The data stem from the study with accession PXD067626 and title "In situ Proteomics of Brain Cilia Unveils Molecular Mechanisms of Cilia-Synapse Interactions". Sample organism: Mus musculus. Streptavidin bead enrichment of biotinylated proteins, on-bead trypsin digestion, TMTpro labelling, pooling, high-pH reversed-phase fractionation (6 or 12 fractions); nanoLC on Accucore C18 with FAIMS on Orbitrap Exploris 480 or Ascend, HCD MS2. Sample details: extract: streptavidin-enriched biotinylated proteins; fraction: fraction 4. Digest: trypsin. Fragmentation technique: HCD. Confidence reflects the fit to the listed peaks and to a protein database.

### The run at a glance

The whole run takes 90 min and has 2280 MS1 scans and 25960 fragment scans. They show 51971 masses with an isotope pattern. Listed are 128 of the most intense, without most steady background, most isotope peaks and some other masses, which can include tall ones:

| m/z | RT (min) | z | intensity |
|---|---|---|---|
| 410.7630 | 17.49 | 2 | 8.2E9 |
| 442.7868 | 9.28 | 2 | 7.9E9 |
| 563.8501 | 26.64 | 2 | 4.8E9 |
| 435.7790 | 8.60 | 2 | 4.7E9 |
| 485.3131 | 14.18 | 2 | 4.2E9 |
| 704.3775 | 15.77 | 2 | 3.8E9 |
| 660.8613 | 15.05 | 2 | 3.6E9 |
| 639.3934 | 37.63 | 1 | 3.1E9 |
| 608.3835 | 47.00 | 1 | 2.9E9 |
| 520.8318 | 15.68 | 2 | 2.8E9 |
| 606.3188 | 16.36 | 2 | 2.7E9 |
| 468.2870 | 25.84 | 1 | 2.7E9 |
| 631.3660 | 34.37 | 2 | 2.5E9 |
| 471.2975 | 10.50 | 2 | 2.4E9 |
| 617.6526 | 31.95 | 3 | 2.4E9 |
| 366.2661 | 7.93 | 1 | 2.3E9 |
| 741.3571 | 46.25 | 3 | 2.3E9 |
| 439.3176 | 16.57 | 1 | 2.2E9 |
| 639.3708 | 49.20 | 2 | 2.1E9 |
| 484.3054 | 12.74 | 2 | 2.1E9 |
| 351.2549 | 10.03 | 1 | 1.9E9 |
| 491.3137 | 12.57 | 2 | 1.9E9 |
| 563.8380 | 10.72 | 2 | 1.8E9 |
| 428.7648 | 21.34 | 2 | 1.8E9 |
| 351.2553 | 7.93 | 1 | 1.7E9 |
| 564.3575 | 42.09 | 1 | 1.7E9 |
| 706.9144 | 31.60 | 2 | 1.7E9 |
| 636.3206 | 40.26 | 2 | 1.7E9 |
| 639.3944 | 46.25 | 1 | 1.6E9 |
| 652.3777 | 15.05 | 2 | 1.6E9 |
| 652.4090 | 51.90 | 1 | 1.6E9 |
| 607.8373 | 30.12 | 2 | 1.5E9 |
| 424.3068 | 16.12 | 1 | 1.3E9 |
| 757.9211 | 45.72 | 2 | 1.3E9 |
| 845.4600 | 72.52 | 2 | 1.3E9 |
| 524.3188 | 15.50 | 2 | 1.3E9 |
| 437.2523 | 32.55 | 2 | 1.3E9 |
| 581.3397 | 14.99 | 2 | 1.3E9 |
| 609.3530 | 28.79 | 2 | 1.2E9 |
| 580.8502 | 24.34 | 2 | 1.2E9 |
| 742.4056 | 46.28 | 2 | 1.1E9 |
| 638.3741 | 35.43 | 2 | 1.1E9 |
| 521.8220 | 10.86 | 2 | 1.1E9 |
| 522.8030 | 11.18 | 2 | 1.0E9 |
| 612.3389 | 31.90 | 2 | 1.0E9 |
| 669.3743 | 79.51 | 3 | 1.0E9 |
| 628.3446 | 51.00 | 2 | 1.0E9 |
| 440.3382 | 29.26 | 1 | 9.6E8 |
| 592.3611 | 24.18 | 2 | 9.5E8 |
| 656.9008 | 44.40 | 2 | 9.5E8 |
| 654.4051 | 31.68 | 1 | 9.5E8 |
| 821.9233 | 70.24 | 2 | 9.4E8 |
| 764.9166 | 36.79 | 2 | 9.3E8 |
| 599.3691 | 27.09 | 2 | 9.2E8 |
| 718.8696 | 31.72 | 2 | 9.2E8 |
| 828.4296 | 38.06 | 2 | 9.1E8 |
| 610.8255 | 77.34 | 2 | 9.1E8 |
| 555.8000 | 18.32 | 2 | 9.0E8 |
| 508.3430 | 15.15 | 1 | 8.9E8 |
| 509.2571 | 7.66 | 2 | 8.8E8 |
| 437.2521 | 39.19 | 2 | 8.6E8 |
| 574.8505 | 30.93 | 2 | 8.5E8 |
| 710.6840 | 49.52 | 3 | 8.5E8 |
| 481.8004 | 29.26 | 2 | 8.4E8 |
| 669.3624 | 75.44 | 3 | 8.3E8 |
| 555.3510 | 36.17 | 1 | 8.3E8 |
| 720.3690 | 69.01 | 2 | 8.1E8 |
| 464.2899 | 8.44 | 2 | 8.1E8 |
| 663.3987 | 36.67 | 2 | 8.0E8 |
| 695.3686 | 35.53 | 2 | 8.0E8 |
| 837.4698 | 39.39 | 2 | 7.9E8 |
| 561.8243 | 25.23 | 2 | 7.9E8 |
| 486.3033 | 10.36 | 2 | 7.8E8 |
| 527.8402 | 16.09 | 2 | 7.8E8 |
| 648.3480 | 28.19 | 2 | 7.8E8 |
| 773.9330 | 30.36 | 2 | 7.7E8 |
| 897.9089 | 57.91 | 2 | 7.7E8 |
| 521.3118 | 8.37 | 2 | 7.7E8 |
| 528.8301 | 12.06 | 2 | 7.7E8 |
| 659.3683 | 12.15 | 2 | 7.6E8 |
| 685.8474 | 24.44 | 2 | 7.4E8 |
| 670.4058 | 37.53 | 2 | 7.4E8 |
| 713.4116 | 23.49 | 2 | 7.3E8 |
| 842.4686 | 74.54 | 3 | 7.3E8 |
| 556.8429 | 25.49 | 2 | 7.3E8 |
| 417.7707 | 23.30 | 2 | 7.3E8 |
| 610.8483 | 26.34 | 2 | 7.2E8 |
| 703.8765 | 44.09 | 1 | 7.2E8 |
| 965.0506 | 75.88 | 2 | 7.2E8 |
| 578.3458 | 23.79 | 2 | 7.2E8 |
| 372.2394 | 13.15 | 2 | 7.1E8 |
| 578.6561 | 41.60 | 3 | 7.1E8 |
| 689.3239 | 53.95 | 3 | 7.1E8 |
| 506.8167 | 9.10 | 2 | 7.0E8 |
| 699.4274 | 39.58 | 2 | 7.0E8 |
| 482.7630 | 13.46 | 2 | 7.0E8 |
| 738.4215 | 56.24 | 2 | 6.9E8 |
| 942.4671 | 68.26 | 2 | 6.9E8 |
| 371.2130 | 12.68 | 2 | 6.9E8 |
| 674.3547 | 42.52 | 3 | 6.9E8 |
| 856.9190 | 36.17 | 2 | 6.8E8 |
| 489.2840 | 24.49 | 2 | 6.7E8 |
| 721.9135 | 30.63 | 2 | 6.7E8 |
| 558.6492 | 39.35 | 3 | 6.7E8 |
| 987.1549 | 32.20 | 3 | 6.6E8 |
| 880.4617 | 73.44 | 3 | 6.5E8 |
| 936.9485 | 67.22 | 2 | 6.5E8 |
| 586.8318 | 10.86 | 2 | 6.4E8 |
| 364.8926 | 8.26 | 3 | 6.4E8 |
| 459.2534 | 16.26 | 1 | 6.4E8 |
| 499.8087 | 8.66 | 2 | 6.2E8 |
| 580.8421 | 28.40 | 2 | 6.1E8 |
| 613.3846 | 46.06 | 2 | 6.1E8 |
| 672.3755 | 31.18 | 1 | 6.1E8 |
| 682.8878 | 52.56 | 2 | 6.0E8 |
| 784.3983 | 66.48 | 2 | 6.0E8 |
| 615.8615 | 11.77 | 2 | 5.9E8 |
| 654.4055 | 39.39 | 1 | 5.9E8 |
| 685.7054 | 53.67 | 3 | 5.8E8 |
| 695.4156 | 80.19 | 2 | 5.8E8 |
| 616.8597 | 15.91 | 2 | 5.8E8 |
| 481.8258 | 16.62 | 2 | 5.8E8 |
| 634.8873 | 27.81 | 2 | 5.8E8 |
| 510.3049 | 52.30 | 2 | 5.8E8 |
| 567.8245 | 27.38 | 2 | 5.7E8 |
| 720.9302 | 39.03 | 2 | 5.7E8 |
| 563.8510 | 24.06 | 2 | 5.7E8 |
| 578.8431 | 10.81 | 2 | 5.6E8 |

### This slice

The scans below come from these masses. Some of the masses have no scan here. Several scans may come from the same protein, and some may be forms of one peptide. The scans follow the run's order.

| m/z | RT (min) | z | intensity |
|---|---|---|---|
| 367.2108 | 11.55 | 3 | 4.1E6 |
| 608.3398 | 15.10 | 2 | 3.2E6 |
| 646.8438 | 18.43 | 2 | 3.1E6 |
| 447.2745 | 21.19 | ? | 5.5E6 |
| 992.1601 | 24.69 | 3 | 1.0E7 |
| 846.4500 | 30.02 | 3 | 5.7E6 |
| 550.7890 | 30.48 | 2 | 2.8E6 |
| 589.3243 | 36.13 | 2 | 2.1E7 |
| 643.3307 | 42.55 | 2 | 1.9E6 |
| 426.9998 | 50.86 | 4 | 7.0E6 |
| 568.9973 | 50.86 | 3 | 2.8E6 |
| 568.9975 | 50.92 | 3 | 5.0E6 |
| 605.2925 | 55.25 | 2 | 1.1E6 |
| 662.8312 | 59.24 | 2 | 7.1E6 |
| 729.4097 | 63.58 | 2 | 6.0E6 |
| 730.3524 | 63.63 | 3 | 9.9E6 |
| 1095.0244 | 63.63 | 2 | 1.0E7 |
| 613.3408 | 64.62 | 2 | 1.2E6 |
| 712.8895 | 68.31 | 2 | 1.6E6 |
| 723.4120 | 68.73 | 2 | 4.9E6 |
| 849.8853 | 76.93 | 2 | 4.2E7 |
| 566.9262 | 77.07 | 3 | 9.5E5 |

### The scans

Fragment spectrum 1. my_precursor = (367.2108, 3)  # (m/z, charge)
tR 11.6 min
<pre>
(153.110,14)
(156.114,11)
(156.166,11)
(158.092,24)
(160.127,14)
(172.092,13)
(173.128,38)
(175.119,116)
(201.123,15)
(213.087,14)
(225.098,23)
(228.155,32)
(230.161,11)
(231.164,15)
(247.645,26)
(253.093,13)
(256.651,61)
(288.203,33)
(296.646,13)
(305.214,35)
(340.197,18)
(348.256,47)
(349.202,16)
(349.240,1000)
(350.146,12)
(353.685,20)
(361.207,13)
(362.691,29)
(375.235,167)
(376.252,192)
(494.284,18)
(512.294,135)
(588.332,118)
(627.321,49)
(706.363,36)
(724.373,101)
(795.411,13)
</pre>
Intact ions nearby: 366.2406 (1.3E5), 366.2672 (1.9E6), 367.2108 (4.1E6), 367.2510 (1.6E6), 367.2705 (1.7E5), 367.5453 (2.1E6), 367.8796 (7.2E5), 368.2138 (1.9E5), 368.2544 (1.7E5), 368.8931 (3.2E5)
Peak identities: 158.092 (y1-NH3+) | 173.128 (internal SL-CO) | 175.119 (y1+) | 201.123 (internal SL) | 213.087 (internal PD) | 225.098 (internal HS) | 247.645 (y4-H2O++) | 253.093 (internal DH) | 256.651 (y4++) | 288.203 (y2+) | 305.214 (cleaved tag) | 348.256 (a1+) | 350.146 (internal PDH) | 353.685 (y6-H2O++) | 361.207 (p-H2O+++) | 362.691 (y6++) | 375.235 (y3+) | 376.252 (b1+) | 494.284 (y4-H2O+) | 512.294 (y4+) | 588.332 (b3+) | 627.321 (y5+) | 706.363 (y6-H2O+) | 724.373 (y6+)
Suggested sequence: (tmtpro)-APDHSLR
Reliability: confident, 99%
From: Tubulin-folding cofactor B (Tbcb, Q9D1E6)

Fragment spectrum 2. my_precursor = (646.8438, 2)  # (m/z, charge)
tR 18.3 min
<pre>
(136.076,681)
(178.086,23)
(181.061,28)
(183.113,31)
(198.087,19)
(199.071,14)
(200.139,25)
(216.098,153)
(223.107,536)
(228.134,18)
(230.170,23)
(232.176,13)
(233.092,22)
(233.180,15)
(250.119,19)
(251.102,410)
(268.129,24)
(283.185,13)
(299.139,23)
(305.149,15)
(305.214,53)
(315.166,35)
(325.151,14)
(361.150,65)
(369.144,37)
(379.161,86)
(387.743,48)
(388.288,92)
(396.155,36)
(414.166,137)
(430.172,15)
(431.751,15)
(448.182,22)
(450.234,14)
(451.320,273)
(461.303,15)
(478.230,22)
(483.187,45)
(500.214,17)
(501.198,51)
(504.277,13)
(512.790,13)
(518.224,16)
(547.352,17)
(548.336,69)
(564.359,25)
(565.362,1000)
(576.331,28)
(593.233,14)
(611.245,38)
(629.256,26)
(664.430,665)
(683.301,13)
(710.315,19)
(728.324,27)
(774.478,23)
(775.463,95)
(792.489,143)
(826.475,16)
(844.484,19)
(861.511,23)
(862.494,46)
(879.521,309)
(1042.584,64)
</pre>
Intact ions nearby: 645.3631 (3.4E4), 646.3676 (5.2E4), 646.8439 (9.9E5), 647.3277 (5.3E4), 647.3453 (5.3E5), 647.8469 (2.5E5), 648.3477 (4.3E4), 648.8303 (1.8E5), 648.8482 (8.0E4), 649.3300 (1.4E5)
Peak identities: 136.076 (Y immonium) | 198.087 (internal SQ-H2O) | 200.139 (internal QV-CO) | 216.098 (internal SQ) | 223.107 (a2+) | 228.134 (internal QV) | 233.092 (b2-H2O+) | 251.102 (b2+) | 305.214 (cleaved tag) | 315.166 (internal SQV) | 361.150 (internal YSQ-H2O) | 379.161 (internal YSQ) | 396.155 (b3-H2O+) | 414.166 (b3+) | 431.751 (y5-NH3++) | 451.320 (y1+) | 478.230 (internal YSQV) | 483.187 (b4-H2O+) | 501.198 (b4+) | 512.790 (y6-H2O++) | 547.352 (y2-H2O+) | 548.336 (y2-NH3+) | 565.362 (y2+) | 611.245 (b5-H2O+) | 629.256 (b5+) | 664.430 (y3+) | 710.315 (b6-H2O+) | 728.324 (b6+) | 774.478 (y4-H2O+) | 775.463 (y4-NH3+) | 792.489 (y4+) | 861.511 (y5-H2O+) | 862.494 (y5-NH3+) | 879.521 (y5+) | 1042.584 (y6+)
Suggested sequence: SYYSQVNK(tmtpro)
Reliability: confident, 99%
From: Protein SCAI (Scai, Q8C8N2)

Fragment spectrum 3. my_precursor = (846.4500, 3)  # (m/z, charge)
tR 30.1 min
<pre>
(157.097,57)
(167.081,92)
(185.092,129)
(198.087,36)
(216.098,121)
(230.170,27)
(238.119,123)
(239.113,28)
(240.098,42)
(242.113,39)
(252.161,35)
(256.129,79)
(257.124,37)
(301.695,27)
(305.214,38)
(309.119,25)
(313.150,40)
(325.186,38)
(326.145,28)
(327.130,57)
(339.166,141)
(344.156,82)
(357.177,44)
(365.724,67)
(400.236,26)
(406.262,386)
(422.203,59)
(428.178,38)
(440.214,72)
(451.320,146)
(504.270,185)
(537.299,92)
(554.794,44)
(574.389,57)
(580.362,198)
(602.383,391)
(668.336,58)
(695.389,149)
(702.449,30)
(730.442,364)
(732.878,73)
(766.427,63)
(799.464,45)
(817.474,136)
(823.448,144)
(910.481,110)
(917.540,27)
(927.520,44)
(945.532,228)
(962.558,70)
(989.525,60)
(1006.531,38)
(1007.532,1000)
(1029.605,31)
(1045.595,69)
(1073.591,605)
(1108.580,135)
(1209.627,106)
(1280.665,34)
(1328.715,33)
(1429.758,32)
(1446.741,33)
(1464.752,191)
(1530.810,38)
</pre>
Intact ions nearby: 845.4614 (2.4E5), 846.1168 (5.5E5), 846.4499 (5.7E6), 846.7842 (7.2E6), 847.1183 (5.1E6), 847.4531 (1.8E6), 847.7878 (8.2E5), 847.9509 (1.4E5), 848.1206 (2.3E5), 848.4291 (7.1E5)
Peak identities: 157.097 (internal PS-CO) | 167.081 (internal PS-H2O) | 185.092 (internal PS) | 198.087 (internal QS-H2O) | 216.098 (internal QS) | 238.119 (internal PSA-H2O) | 242.113 (internal PSG) | 256.129 (internal PSA) | 257.124 (internal QQ) | 305.214 (cleaved tag) | 313.150 (internal QPS) | 325.186 (internal PVQ) | 326.145 (internal QSQ-H2O) | 344.156 (internal QSQ) | 357.177 (internal PSAT) | 406.262 (b1+) | 428.178 (internal PSGAD) | 451.320 (y1+) | 504.270 (y7++) | 554.794 (y8++) | 574.389 (a3+) | 580.362 (y2+) | 602.383 (b3+) | 668.336 (internal PVQSQQ) | 695.389 (y3+) | 702.449 (a4+) | 730.442 (b4+) | 732.878 (y12++) | 766.427 (y4+) | 799.464 (b5-H2O+) | 817.474 (b5+) | 823.448 (y5+) | 910.481 (y6+) | 917.540 (a6+) | 927.520 (b6-H2O+) | 945.532 (b6+) | 989.525 (y7-H2O+) | 1007.532 (y7+) | 1045.595 (a7+) | 1073.591 (b7+) | 1108.580 (y8+) | 1209.627 (y9+) | 1280.665 (y10+) | 1328.715 (b10+) | 1429.758 (b11+) | 1446.741 (y12-H2O+) | 1464.752 (y12+) | 1530.810 (b12+)
Suggested sequence: (tmtpro)-TPVQSQQPSATTPSGADEK(tmtpro)
Reliability: confident, 99%
From: 26S proteasome non-ATPase regulatory subunit 2 (Psmd2, Q8VDM4)

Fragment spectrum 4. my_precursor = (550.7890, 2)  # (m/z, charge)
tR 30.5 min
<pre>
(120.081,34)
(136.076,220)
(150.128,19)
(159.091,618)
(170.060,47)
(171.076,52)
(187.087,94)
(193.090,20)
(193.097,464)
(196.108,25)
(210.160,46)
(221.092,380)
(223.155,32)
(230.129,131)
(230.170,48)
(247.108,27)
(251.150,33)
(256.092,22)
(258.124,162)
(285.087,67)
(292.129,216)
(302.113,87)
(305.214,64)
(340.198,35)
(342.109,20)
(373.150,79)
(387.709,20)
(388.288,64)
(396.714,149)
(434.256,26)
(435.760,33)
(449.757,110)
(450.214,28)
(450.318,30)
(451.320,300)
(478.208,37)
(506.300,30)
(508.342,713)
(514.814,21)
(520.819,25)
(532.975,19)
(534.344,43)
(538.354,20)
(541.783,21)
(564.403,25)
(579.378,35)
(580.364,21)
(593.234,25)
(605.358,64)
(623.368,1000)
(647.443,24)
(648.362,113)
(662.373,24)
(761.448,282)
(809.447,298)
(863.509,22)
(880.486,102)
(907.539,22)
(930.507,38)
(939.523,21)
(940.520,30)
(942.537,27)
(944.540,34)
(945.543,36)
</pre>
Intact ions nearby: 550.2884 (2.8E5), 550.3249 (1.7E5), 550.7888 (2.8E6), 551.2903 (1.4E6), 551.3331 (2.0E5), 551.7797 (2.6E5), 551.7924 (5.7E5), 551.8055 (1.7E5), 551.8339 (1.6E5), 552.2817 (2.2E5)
Peak identities: 136.076 (Y immonium) | 159.091 (W immonium) | 193.097 (a2+) | 221.092 (b2+) | 230.129 (internal AW-CO) | 258.124 (internal AW) | 292.129 (b3+) | 302.113 (internal WD) | 305.214 (cleaved tag) | 373.150 (internal AWD) | 396.714 (y4-NH3++) | 450.214 (a4+) | 451.320 (y1+) | 478.208 (b4+) | 508.342 (y2+) | 541.783 (p-H2O++) | 593.234 (b5+) | 605.358 (y3-H2O+) | 623.368 (y3+) | 809.447 (y4+) | 880.486 (y5+)
Suggested sequence: GYAWDGK(tmtpro)
Reliability: fairly confident, 95%
From: Gamma-aminobutyric acid receptor subunit alpha-1 (Gabra1, P62812)

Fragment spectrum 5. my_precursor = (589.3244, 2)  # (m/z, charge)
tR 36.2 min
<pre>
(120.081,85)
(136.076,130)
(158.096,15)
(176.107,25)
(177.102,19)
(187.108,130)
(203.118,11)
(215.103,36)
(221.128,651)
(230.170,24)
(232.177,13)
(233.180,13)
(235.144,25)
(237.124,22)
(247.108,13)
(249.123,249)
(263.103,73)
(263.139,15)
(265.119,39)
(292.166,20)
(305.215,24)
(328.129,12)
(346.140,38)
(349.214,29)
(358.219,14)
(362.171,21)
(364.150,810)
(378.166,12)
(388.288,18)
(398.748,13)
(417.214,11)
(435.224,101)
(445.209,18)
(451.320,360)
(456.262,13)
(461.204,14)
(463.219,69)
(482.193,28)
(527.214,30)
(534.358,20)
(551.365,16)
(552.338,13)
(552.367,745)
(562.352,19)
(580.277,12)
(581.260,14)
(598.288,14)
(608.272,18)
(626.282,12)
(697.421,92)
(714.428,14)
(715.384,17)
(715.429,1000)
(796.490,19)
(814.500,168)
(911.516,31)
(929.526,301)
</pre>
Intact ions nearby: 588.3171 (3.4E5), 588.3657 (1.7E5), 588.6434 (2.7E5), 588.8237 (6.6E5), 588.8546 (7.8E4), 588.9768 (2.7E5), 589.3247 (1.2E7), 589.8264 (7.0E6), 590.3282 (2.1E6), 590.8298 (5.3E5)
Peak identities: 120.081 (F immonium) | 136.076 (Y immonium) | 187.108 (internal DV-CO) | 215.103 (internal DV) | 221.128 (a2+) | 235.144 (internal VY-CO) | 237.124 (internal YT-CO) | 247.108 (internal YT-H2O) | 249.123 (b2+) | 263.103 (internal FD) | 263.139 (internal VY) | 265.119 (internal YT) | 305.215 (cleaved tag) | 346.140 (b3-H2O+) | 362.171 (internal FDV) | 364.150 (b3+) | 378.166 (internal DVY) | 398.748 (y4-H2O++) | 435.224 (a4+) | 445.209 (b4-H2O+) | 451.320 (y1+) | 456.262 (y5-H2O++) | 463.219 (b4+) | 534.358 (y2-H2O+) | 552.367 (y2+) | 598.288 (a5+) | 608.272 (b5-H2O+) | 626.282 (b5+) | 697.421 (y3-H2O+) | 715.429 (y3+) | 796.490 (y4-H2O+) | 814.500 (y4+) | 911.516 (y5-H2O+) | 929.526 (y5+)
Suggested sequence: TFDVYTK(tmtpro)
Reliability: confident, 99%
From: Protein SCAI (Scai, Q8C8N2)

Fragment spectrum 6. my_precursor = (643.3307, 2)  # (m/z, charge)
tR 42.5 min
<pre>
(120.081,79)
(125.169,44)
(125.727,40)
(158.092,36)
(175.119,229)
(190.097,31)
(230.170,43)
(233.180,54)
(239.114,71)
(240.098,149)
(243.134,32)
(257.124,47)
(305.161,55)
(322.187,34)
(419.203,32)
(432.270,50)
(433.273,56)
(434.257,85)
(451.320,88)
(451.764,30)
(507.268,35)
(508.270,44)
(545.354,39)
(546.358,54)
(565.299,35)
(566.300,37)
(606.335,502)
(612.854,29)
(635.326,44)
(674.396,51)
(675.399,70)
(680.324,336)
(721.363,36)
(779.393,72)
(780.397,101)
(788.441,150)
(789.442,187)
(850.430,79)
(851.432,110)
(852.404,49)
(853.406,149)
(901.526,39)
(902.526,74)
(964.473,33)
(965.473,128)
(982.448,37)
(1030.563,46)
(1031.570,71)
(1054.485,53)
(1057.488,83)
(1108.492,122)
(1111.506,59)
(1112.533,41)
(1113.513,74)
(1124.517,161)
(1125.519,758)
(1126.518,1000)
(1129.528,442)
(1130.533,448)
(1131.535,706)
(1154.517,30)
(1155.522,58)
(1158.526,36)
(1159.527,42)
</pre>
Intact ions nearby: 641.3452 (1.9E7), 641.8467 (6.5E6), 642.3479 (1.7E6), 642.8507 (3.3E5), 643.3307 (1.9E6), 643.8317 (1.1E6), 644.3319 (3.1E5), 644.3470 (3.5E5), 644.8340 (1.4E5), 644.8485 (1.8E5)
Peak identities: 120.081 (F immonium) | 158.092 (y1-NH3+) | 175.119 (y1+) | 305.161 (y2-NH3+) | 322.187 (y2+) | 419.203 (y3-NH3+) | 434.257 (b1+) | 507.268 (y4+) | 565.299 (b2+) | 606.335 (y5+) | 680.324 (b3+) | 721.363 (y6+) | 779.393 (b4+) | 850.430 (b5+) | 852.404 (y7+) | 964.473 (b6+)
Suggested sequence: (tmtpro)-EMDVANFR
Reliability: confident, 99%
From: Paladin (Pald1, P70261)

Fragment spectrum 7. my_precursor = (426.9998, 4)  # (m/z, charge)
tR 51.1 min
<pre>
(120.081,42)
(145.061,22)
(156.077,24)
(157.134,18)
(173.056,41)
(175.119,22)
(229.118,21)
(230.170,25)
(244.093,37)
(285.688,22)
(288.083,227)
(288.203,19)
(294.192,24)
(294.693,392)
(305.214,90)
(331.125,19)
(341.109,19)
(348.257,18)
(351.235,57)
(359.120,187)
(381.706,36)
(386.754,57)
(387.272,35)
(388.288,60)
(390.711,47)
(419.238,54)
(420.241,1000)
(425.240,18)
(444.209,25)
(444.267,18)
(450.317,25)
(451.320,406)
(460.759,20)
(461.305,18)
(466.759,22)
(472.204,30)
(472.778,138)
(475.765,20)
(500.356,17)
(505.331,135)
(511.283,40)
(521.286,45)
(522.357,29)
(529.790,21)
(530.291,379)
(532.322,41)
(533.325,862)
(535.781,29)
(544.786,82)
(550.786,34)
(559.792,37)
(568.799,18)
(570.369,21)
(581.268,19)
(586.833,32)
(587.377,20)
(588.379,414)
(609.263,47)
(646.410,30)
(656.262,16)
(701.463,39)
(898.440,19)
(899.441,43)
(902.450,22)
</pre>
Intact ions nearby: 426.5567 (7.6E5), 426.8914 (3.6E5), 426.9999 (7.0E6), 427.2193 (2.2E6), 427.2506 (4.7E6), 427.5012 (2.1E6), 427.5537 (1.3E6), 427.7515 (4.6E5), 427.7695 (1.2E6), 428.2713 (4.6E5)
Peak identities: 145.061 (internal N(deam)G-CO) | 173.056 (internal N(deam)G) | 229.118 (internal IN(deam)) | 244.093 (internal GDA) | 288.083 (internal N(deam)GD) | 294.693 (y2++) | 305.214 (cleaved tag) | 351.235 (y3++) | 359.120 (internal N(deam)GDA) | 386.754 (y4++) | 420.241 (b1+) | 444.267 (y5++) | 451.320 (y1+) | 472.778 (y6++) | 505.331 (a2+) | 521.286 (y7-H2O++) | 530.291 (y7++) | 533.325 (b2+) | 570.369 (y2-H2O+) | 586.833 (y8++) | 588.379 (y2+) | 646.410 (b3+) | 701.463 (y3+)
Suggested sequence: (tmtpro)-DIIN(deam)GDAIHK(tmtpro)
Reliability: fairly confident, 90%
From: Protein SCAI (Scai, Q8C8N2)

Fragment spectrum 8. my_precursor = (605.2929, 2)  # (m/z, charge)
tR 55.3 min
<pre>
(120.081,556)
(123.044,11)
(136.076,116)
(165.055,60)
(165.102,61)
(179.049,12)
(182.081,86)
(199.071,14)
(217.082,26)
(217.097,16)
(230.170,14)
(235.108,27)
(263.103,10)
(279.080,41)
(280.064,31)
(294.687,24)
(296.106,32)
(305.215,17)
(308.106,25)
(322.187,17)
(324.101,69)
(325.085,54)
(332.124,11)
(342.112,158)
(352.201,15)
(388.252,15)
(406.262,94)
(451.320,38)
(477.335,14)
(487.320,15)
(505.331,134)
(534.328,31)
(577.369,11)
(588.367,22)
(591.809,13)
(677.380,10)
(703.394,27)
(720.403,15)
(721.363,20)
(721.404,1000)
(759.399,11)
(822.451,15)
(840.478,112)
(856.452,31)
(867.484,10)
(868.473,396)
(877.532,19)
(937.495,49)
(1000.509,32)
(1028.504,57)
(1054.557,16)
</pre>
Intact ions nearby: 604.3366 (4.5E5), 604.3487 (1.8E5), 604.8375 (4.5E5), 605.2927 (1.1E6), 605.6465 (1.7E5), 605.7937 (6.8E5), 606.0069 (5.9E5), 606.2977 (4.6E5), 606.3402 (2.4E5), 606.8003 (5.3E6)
Peak identities: 120.081 (F immonium) | 136.076 (Y immonium) | 182.081 (y1+) | 199.071 (internal TD-H2O) | 217.082 (internal TD) | 235.108 (internal DF-CO) | 263.103 (internal DF) | 305.215 (cleaved tag) | 308.106 (internal FC(cam)) | 324.101 (y2-H2O+) | 342.112 (y2+) | 406.262 (b1+) | 477.335 (a2+) | 487.320 (b2-H2O+) | 505.331 (b2+) | 588.367 (b3-H2O+) | 703.394 (b4-H2O+) | 721.404 (b4+) | 840.478 (a5+) | 868.473 (b5+) | 1000.509 (a6+) | 1028.504 (b6+)
Suggested sequence: (tmtpro)-TVTDFC(cam)Y
Reliability: confident, 98%
From: Protein SCAI (Scai, Q8C8N2)

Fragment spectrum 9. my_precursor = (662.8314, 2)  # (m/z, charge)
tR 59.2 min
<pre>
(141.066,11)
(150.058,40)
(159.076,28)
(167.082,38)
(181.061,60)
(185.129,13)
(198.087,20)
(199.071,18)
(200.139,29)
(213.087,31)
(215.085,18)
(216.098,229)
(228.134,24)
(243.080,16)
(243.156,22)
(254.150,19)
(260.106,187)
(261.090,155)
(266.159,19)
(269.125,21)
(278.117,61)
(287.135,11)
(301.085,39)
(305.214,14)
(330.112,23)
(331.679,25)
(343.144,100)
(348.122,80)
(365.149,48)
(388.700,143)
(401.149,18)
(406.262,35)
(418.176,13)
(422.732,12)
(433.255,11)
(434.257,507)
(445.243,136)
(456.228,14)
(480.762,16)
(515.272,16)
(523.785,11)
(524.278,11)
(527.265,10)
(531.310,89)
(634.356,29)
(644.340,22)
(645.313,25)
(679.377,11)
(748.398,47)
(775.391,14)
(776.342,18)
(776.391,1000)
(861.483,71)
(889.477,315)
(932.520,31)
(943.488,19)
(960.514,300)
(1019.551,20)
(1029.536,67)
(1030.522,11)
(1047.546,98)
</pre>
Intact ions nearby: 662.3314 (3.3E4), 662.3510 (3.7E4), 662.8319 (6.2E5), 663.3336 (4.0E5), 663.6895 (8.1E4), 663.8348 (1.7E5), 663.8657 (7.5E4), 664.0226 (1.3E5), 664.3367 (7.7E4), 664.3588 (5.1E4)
Peak identities: 141.066 (internal AS-H2O) | 150.058 (y1+) | 159.076 (internal AS) | 185.129 (internal LA) | 198.087 (internal SQ-H2O) | 200.139 (internal NL-CO) | 216.098 (internal SQ) | 228.134 (internal NL) | 260.106 (y2-H2O+) | 261.090 (y2-NH3+) | 269.125 (internal ASQ-H2O) | 278.117 (y2+) | 287.135 (internal ASQ) | 305.214 (cleaved tag) | 343.144 (internal PMN) | 348.122 (y3-NH3+) | 365.149 (y3+) | 406.262 (a1+) | 418.176 (y4-H2O+) | 434.257 (b1+) | 456.228 (internal PMNL) | 527.265 (internal PMNLA) | 531.310 (b2+) | 634.356 (a3+) | 644.340 (b3-H2O+) | 748.398 (a4+) | 776.342 (y7-H2O+) | 776.391 (b4+) | 861.483 (a5+) | 889.477 (b5+) | 932.520 (a6+) | 943.488 (b6-NH3+) | 960.514 (b6+) | 1019.551 (a7+) | 1029.536 (b7-H2O+) | 1030.522 (b7-NH3+) | 1047.546 (b7+)
Suggested sequence: (tmtpro)-EPMNLASQM
Reliability: confident, 99%
From: Protein SCAI (Scai, Q8C8N2)

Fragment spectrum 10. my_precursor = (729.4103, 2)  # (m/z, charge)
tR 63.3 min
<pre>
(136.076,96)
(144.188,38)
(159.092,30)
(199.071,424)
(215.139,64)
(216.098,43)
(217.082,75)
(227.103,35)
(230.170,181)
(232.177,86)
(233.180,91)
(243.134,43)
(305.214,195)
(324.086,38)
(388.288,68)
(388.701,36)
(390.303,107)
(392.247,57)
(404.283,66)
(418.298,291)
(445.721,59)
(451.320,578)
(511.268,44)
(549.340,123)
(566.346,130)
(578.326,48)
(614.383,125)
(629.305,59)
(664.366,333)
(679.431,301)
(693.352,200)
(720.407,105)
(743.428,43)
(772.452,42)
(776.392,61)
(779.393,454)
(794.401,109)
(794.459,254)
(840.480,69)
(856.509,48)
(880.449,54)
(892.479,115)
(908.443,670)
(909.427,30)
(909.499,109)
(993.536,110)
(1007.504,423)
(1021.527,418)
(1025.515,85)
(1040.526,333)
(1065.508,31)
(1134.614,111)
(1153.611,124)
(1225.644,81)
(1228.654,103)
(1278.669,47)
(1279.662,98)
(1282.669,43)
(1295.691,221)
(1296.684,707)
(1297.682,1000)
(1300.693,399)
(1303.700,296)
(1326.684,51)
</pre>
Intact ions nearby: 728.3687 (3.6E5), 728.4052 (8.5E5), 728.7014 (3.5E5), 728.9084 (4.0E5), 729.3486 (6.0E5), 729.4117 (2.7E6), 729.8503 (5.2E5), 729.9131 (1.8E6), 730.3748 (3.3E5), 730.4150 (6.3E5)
Peak identities: 305.214 (cleaved tag) | 390.303 (a1+) | 418.298 (b1+) | 451.320 (y1+) | 549.340 (b2+) | 566.346 (y2+) | 664.366 (b3+) | 679.431 (y3+) | 720.407 (p-H2O++) | 779.393 (b4+) | 794.459 (y4+) | 892.479 (b5+) | 1007.504 (b6+) | 1040.526 (y6+)
Suggested sequence: (tmtpro)-LMDDLDK(tmtpro)
Reliability: confident, 99%
From: Calmodulin-regulated spectrin-associated protein 3 (Camsap3, Q80VC9)

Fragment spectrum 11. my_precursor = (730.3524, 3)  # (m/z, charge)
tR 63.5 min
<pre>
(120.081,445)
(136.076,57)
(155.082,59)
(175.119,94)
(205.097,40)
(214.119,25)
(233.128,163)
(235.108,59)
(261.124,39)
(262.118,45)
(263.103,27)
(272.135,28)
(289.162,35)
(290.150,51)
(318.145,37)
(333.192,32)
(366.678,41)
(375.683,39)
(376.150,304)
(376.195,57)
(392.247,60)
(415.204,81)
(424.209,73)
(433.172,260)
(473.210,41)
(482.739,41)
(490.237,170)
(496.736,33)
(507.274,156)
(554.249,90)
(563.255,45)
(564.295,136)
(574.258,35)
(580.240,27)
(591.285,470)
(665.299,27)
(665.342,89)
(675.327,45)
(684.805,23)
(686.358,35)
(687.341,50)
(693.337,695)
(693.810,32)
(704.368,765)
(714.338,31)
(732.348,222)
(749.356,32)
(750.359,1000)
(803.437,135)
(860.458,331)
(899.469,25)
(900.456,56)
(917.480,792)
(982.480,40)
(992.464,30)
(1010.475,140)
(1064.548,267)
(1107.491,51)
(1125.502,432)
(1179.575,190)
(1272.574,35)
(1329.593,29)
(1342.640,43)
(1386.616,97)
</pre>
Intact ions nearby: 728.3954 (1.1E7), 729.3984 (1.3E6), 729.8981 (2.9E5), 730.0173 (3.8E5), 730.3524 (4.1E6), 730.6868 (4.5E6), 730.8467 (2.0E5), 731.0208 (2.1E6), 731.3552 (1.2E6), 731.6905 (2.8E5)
Peak identities: 120.081 (F immonium) | 136.076 (Y immonium) | 155.082 (internal GP) | 175.119 (y1+) | 205.097 (internal FG) | 214.119 (internal GGV) | 233.128 (internal PY-CO) | 235.108 (internal DF-CO) | 261.124 (internal PY) | 262.118 (internal FGG) | 263.103 (internal DF) | 272.135 (y2-NH3+) | 289.162 (y2+) | 318.145 (internal GPY) | 376.150 (internal PYD) | 376.195 (y3+) | 392.247 (b1+) | 433.172 (internal GPYD) | 473.210 (y4-NH3+) | 490.237 (y4+) | 507.274 (b2+) | 564.295 (b3+) | 574.258 (y5-NH3+) | 580.240 (internal PYDFG) | 591.285 (y5+) | 665.342 (a4+) | 675.327 (b4-H2O+) | 686.358 (y6-H2O+) | 687.341 (y6-NH3+) | 693.337 (b4+) | 704.368 (y6+) | 732.348 (b5-H2O+) | 750.359 (b5+) | 803.437 (y7+) | 860.458 (y8+) | 899.469 (y9-H2O+) | 900.456 (y9-NH3+) | 917.480 (y9+) | 982.480 (a7+) | 992.464 (b7-H2O+) | 1010.475 (b7+) | 1064.548 (y10+) | 1107.491 (b8-H2O+) | 1125.502 (b8+) | 1179.575 (y11+) | 1272.574 (b9+) | 1329.593 (b10+) | 1342.640 (y12+) | 1386.616 (b11+)
Suggested sequence: (tmtpro)-SDGEGPYDFGGVLTNSNR
Reliability: confident, 99%
From: Protein SCAI (Scai, Q8C8N2)

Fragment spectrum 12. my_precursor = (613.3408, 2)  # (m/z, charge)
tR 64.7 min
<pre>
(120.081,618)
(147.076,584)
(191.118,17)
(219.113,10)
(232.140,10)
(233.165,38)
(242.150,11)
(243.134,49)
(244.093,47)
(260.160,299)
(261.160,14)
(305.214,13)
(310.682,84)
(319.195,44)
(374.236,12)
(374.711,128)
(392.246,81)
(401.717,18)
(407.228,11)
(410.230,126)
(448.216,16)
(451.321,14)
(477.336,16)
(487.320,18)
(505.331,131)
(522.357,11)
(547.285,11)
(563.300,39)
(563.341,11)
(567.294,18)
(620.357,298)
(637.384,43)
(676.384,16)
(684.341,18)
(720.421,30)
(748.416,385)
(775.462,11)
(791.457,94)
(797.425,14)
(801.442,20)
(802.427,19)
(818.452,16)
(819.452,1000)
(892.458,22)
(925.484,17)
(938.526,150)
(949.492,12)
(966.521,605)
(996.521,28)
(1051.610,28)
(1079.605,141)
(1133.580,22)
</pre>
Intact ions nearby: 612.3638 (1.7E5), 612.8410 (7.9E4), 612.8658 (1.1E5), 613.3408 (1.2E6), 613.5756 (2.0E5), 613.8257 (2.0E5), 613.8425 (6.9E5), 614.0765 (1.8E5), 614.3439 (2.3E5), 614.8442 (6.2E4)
Peak identities: 120.081 (F immonium) | 147.076 (y1+) | 191.118 (internal AF-CO) | 219.113 (internal AF) | 233.165 (internal FL-CO) | 242.150 (y2-H2O+) | 243.134 (y2-NH3+) | 244.093 (internal DQ) | 260.160 (y2+) | 261.160 (internal FL) | 305.214 (cleaved tag) | 392.246 (b1+) | 407.228 (y3+) | 477.336 (a2+) | 487.320 (b2-H2O+) | 505.331 (b2+) | 620.357 (b3+) | 720.421 (a4+) | 748.416 (b4+) | 791.457 (a5+) | 801.442 (b5-H2O+) | 802.427 (b5-NH3+) | 819.452 (b5+) | 938.526 (a6+) | 949.492 (b6-NH3+) | 966.521 (b6+) | 1051.610 (a7+) | 1079.605 (b7+)
Suggested sequence: (tmtpro)-SIDQAFLQ
Reliability: confident, 99%
From: Protein SCAI (Scai, Q8C8N2)

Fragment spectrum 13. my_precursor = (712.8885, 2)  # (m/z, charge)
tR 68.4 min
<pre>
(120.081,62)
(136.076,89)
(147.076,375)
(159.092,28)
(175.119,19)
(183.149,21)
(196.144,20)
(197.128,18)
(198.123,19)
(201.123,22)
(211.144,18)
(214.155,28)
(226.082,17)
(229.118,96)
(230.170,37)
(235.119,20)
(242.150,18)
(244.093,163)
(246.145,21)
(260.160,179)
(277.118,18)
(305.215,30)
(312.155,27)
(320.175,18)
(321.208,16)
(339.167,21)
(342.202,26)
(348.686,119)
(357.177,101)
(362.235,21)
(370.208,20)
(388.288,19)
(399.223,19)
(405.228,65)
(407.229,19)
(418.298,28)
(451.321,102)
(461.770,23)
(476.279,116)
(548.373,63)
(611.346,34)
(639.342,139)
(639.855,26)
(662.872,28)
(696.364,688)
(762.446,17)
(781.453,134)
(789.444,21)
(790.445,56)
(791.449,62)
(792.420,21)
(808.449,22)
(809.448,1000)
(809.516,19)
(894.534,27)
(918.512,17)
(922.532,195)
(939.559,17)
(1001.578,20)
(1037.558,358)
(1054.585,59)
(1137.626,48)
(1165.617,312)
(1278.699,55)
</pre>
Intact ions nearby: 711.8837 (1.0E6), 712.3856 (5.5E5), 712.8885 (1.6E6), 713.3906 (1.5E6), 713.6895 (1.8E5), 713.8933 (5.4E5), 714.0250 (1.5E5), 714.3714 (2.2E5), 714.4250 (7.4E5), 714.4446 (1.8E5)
Peak identities: 136.076 (Y immonium) | 147.076 (y1+) | 201.123 (internal LD-CO) | 229.118 (internal LD) | 242.150 (y2-H2O+) | 244.093 (internal DQ) | 260.160 (y2+) | 305.215 (cleaved tag) | 342.202 (internal LLD) | 357.177 (internal LDQ) | 362.235 (b1+) | 370.208 (y3-H2O+) | 399.223 (internal GLLD) | 476.279 (b2+) | 611.346 (a3+) | 639.342 (b3+) | 696.364 (b4+) | 781.453 (a5+) | 792.420 (b5-NH3+) | 809.448 (b5+) | 894.534 (a6+) | 922.532 (b6+) | 1037.558 (b7+) | 1137.626 (a8+) | 1165.617 (b8+) | 1278.699 (b9+)
Suggested sequence: (tmtpro)-GNYGLLDQIQ
Reliability: confident, 99%
From: Neuroligin-2 (Nlgn2, Q69ZK9) (or a close relative)

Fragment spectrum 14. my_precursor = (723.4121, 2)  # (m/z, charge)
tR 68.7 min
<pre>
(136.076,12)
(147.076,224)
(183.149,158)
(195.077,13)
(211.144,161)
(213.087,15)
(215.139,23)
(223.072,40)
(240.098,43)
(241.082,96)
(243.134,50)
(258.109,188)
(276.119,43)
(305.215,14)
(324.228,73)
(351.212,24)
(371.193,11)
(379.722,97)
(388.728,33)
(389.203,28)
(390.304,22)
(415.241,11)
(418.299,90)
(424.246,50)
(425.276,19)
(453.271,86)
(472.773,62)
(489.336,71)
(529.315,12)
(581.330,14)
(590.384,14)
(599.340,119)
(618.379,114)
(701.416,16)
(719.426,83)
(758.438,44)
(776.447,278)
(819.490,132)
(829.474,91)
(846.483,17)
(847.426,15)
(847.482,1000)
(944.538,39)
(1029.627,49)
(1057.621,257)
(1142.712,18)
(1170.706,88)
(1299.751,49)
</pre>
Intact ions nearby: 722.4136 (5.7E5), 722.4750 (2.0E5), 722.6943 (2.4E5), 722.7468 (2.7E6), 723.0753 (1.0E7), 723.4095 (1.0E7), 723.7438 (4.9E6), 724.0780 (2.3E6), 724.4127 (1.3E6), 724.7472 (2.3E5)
Peak identities: 147.076 (y1+) | 183.149 (internal PL-CO) | 211.144 (internal PL) | 215.139 (internal LE-CO) | 243.134 (internal LE) | 258.109 (y2-H2O+) | 276.119 (y2+) | 305.215 (cleaved tag) | 324.228 (internal PLL) | 371.193 (y3-H2O+) | 389.203 (y3+) | 390.304 (a1+) | 418.299 (b1+) | 453.271 (internal PLLE) | 489.336 (b2+) | 581.330 (y5-H2O+) | 590.384 (a3+) | 599.340 (y5+) | 618.379 (b3+) | 701.416 (b4-H2O+) | 719.426 (b4+) | 758.438 (b5-H2O+) | 776.447 (b5+) | 819.490 (a6+) | 829.474 (b6-H2O+) | 847.482 (b6+) | 944.538 (b7+) | 1029.627 (a8+) | 1057.621 (b8+) | 1142.712 (a9+) | 1170.706 (b9+) | 1299.751 (b10+)
Suggested sequence: (tmtpro)-LAETGAPLLEQ
Reliability: confident, 99%
From: Protein SCAI (Scai, Q8C8N2)

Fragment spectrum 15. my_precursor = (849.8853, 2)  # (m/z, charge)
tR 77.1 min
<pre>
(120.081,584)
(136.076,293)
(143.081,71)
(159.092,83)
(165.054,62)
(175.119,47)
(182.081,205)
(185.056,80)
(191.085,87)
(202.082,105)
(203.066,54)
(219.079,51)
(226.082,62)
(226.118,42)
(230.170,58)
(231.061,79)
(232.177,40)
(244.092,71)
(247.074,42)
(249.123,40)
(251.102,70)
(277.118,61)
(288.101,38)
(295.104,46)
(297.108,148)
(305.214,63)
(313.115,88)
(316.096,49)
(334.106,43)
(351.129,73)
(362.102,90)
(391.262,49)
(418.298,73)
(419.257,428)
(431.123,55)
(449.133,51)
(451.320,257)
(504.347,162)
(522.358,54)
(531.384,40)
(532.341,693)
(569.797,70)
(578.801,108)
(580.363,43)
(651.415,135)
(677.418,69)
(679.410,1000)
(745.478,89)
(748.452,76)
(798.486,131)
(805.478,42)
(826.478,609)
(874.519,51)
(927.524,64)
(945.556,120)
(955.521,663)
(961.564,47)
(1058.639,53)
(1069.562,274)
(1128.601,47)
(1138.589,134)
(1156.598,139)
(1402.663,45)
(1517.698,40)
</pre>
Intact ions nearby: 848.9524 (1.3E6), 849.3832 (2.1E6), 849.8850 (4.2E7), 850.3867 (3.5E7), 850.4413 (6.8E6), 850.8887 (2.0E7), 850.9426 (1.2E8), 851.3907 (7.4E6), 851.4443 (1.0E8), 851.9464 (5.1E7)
Peak identities: 120.081 (F immonium) | 136.076 (Y immonium) | 182.081 (y1+) | 191.085 (internal SM-CO) | 202.082 (internal NS) | 203.066 (internal DD-CO) | 219.079 (internal SM) | 226.082 (internal EN-H2O) | 231.061 (internal DD) | 244.092 (internal EN) | 247.074 (internal MD) | 249.123 (internal FE-CO) | 277.118 (internal FE) | 297.108 (y2+) | 305.214 (cleaved tag) | 316.096 (internal SMD-H2O) | 334.106 (internal SMD) | 362.102 (internal MDD) | 391.262 (a1+) | 419.257 (b1+) | 449.133 (internal SMDD) | 504.347 (a2+) | 532.341 (b2+) | 651.415 (a3+) | 679.410 (b3+) | 798.486 (a4+) | 826.478 (b4+) | 927.524 (a5+) | 955.521 (b5+) | 1069.562 (b6+) | 1128.601 (a7+) | 1138.589 (b7-H2O+) | 1156.598 (b7+) | 1402.663 (b9+) | 1517.698 (b10+)
Suggested sequence: (tmtpro)-NIFFENSMDDY
Reliability: confident, 99%
From: Protein SCAI (Scai, Q8C8N2)

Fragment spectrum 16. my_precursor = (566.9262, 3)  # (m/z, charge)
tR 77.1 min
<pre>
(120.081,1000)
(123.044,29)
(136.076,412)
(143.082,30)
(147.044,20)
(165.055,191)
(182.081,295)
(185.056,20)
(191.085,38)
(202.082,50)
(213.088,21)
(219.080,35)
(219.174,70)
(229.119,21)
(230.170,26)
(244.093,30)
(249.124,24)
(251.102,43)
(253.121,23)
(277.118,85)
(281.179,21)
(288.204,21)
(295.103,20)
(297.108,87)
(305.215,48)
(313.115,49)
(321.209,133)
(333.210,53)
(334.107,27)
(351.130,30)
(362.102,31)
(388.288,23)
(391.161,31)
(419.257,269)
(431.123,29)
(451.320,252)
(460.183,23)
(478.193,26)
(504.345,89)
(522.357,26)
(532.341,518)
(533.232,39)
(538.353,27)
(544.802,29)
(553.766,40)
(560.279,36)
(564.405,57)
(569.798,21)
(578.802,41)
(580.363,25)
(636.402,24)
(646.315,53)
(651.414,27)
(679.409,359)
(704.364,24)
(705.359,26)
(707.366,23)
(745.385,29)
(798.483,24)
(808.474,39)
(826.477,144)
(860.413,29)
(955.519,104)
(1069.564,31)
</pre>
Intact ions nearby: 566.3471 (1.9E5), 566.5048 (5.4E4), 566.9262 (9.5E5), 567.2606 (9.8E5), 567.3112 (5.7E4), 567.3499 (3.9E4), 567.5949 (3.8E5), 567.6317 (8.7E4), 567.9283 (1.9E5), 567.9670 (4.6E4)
The same neutral mass as scan 15, at another charge and at about the same time. Shared peaks include that scan's b1+, b2+, b3+, b4+, b5+, b6+, y1+ and y2+.
Peak identities: 120.081 (F immonium) | 136.076 (Y immonium) | 182.081 (y1+) | 191.085 (internal SM-CO) | 202.082 (internal NS) | 219.080 (internal SM) | 244.093 (internal EN) | 249.124 (internal FE-CO) | 277.118 (internal FE) | 297.108 (y2+) | 305.215 (cleaved tag) | 334.107 (internal SMD) | 362.102 (internal MDD) | 391.161 (internal FEN) | 419.257 (b1+) | 478.193 (internal FENS) | 504.345 (a2+) | 532.341 (b2+) | 651.414 (a3+) | 679.409 (b3+) | 798.483 (a4+) | 808.474 (b4-H2O+) | 826.477 (b4+) | 955.519 (b5+) | 1069.564 (b6+)
Suggested sequence: (tmtpro)-NIFFENSMDDY
Reliability: confident, 99%
From: Protein SCAI (Scai, Q8C8N2)

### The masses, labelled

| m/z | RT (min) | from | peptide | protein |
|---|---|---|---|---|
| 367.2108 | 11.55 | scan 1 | (tmtpro)-APDHSLR | Tbcb |
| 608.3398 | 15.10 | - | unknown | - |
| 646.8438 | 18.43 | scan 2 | SYYSQVNK(tmtpro) | Scai |
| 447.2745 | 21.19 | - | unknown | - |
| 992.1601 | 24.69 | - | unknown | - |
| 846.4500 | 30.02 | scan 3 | (tmtpro)-TPVQSQQPSATTPSGADEK(tmtpro) | Psmd2 |
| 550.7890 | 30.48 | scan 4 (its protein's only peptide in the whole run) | GYAWDGK(tmtpro) | Gabra1 (rests on one peptide) |
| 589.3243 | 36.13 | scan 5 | TFDVYTK(tmtpro) | Scai |
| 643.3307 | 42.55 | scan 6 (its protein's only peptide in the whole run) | (tmtpro)-EMDVANFR | Pald1 (rests on one peptide) |
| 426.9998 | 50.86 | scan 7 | (tmtpro)-DIIN(deam)GDAIHK(tmtpro) | Scai |
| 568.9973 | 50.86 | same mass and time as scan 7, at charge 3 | (tmtpro)-DIIN(deam)GDAIHK(tmtpro) | Scai |
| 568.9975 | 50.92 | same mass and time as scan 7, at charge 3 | (tmtpro)-DIIN(deam)GDAIHK(tmtpro) | Scai |
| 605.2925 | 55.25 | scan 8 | (tmtpro)-TVTDFC(cam)Y | Scai |
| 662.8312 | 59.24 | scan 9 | (tmtpro)-EPMNLASQM | Scai |
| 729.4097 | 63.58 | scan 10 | (tmtpro)-LMDDLDK(tmtpro) | Camsap3 |
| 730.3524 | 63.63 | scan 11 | (tmtpro)-SDGEGPYDFGGVLTNSNR | Scai |
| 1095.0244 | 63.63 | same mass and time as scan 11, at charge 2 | (tmtpro)-SDGEGPYDFGGVLTNSNR | Scai |
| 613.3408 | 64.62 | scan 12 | (tmtpro)-SIDQAFLQ | Scai |
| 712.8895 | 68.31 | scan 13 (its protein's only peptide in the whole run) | (tmtpro)-GNYGLLDQIQ | Nlgn2 (or a close relative) (rests on one peptide) |
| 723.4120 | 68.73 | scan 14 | (tmtpro)-LAETGAPLLEQ | Scai |
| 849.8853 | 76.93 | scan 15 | (tmtpro)-NIFFENSMDDY | Scai |
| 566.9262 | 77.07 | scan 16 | (tmtpro)-NIFFENSMDDY | Scai |

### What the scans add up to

- Scans 2, 5, 7, 8, 9, 11, 12, 14, 15 and 16: 9 peptides of Protein SCAI (Scai, Q8C8N2). These scans cover residues 58-64, 94-100, 161-168, 256-266, 307-315, 378-405, 523-530 and 596-606 of its 606 residues.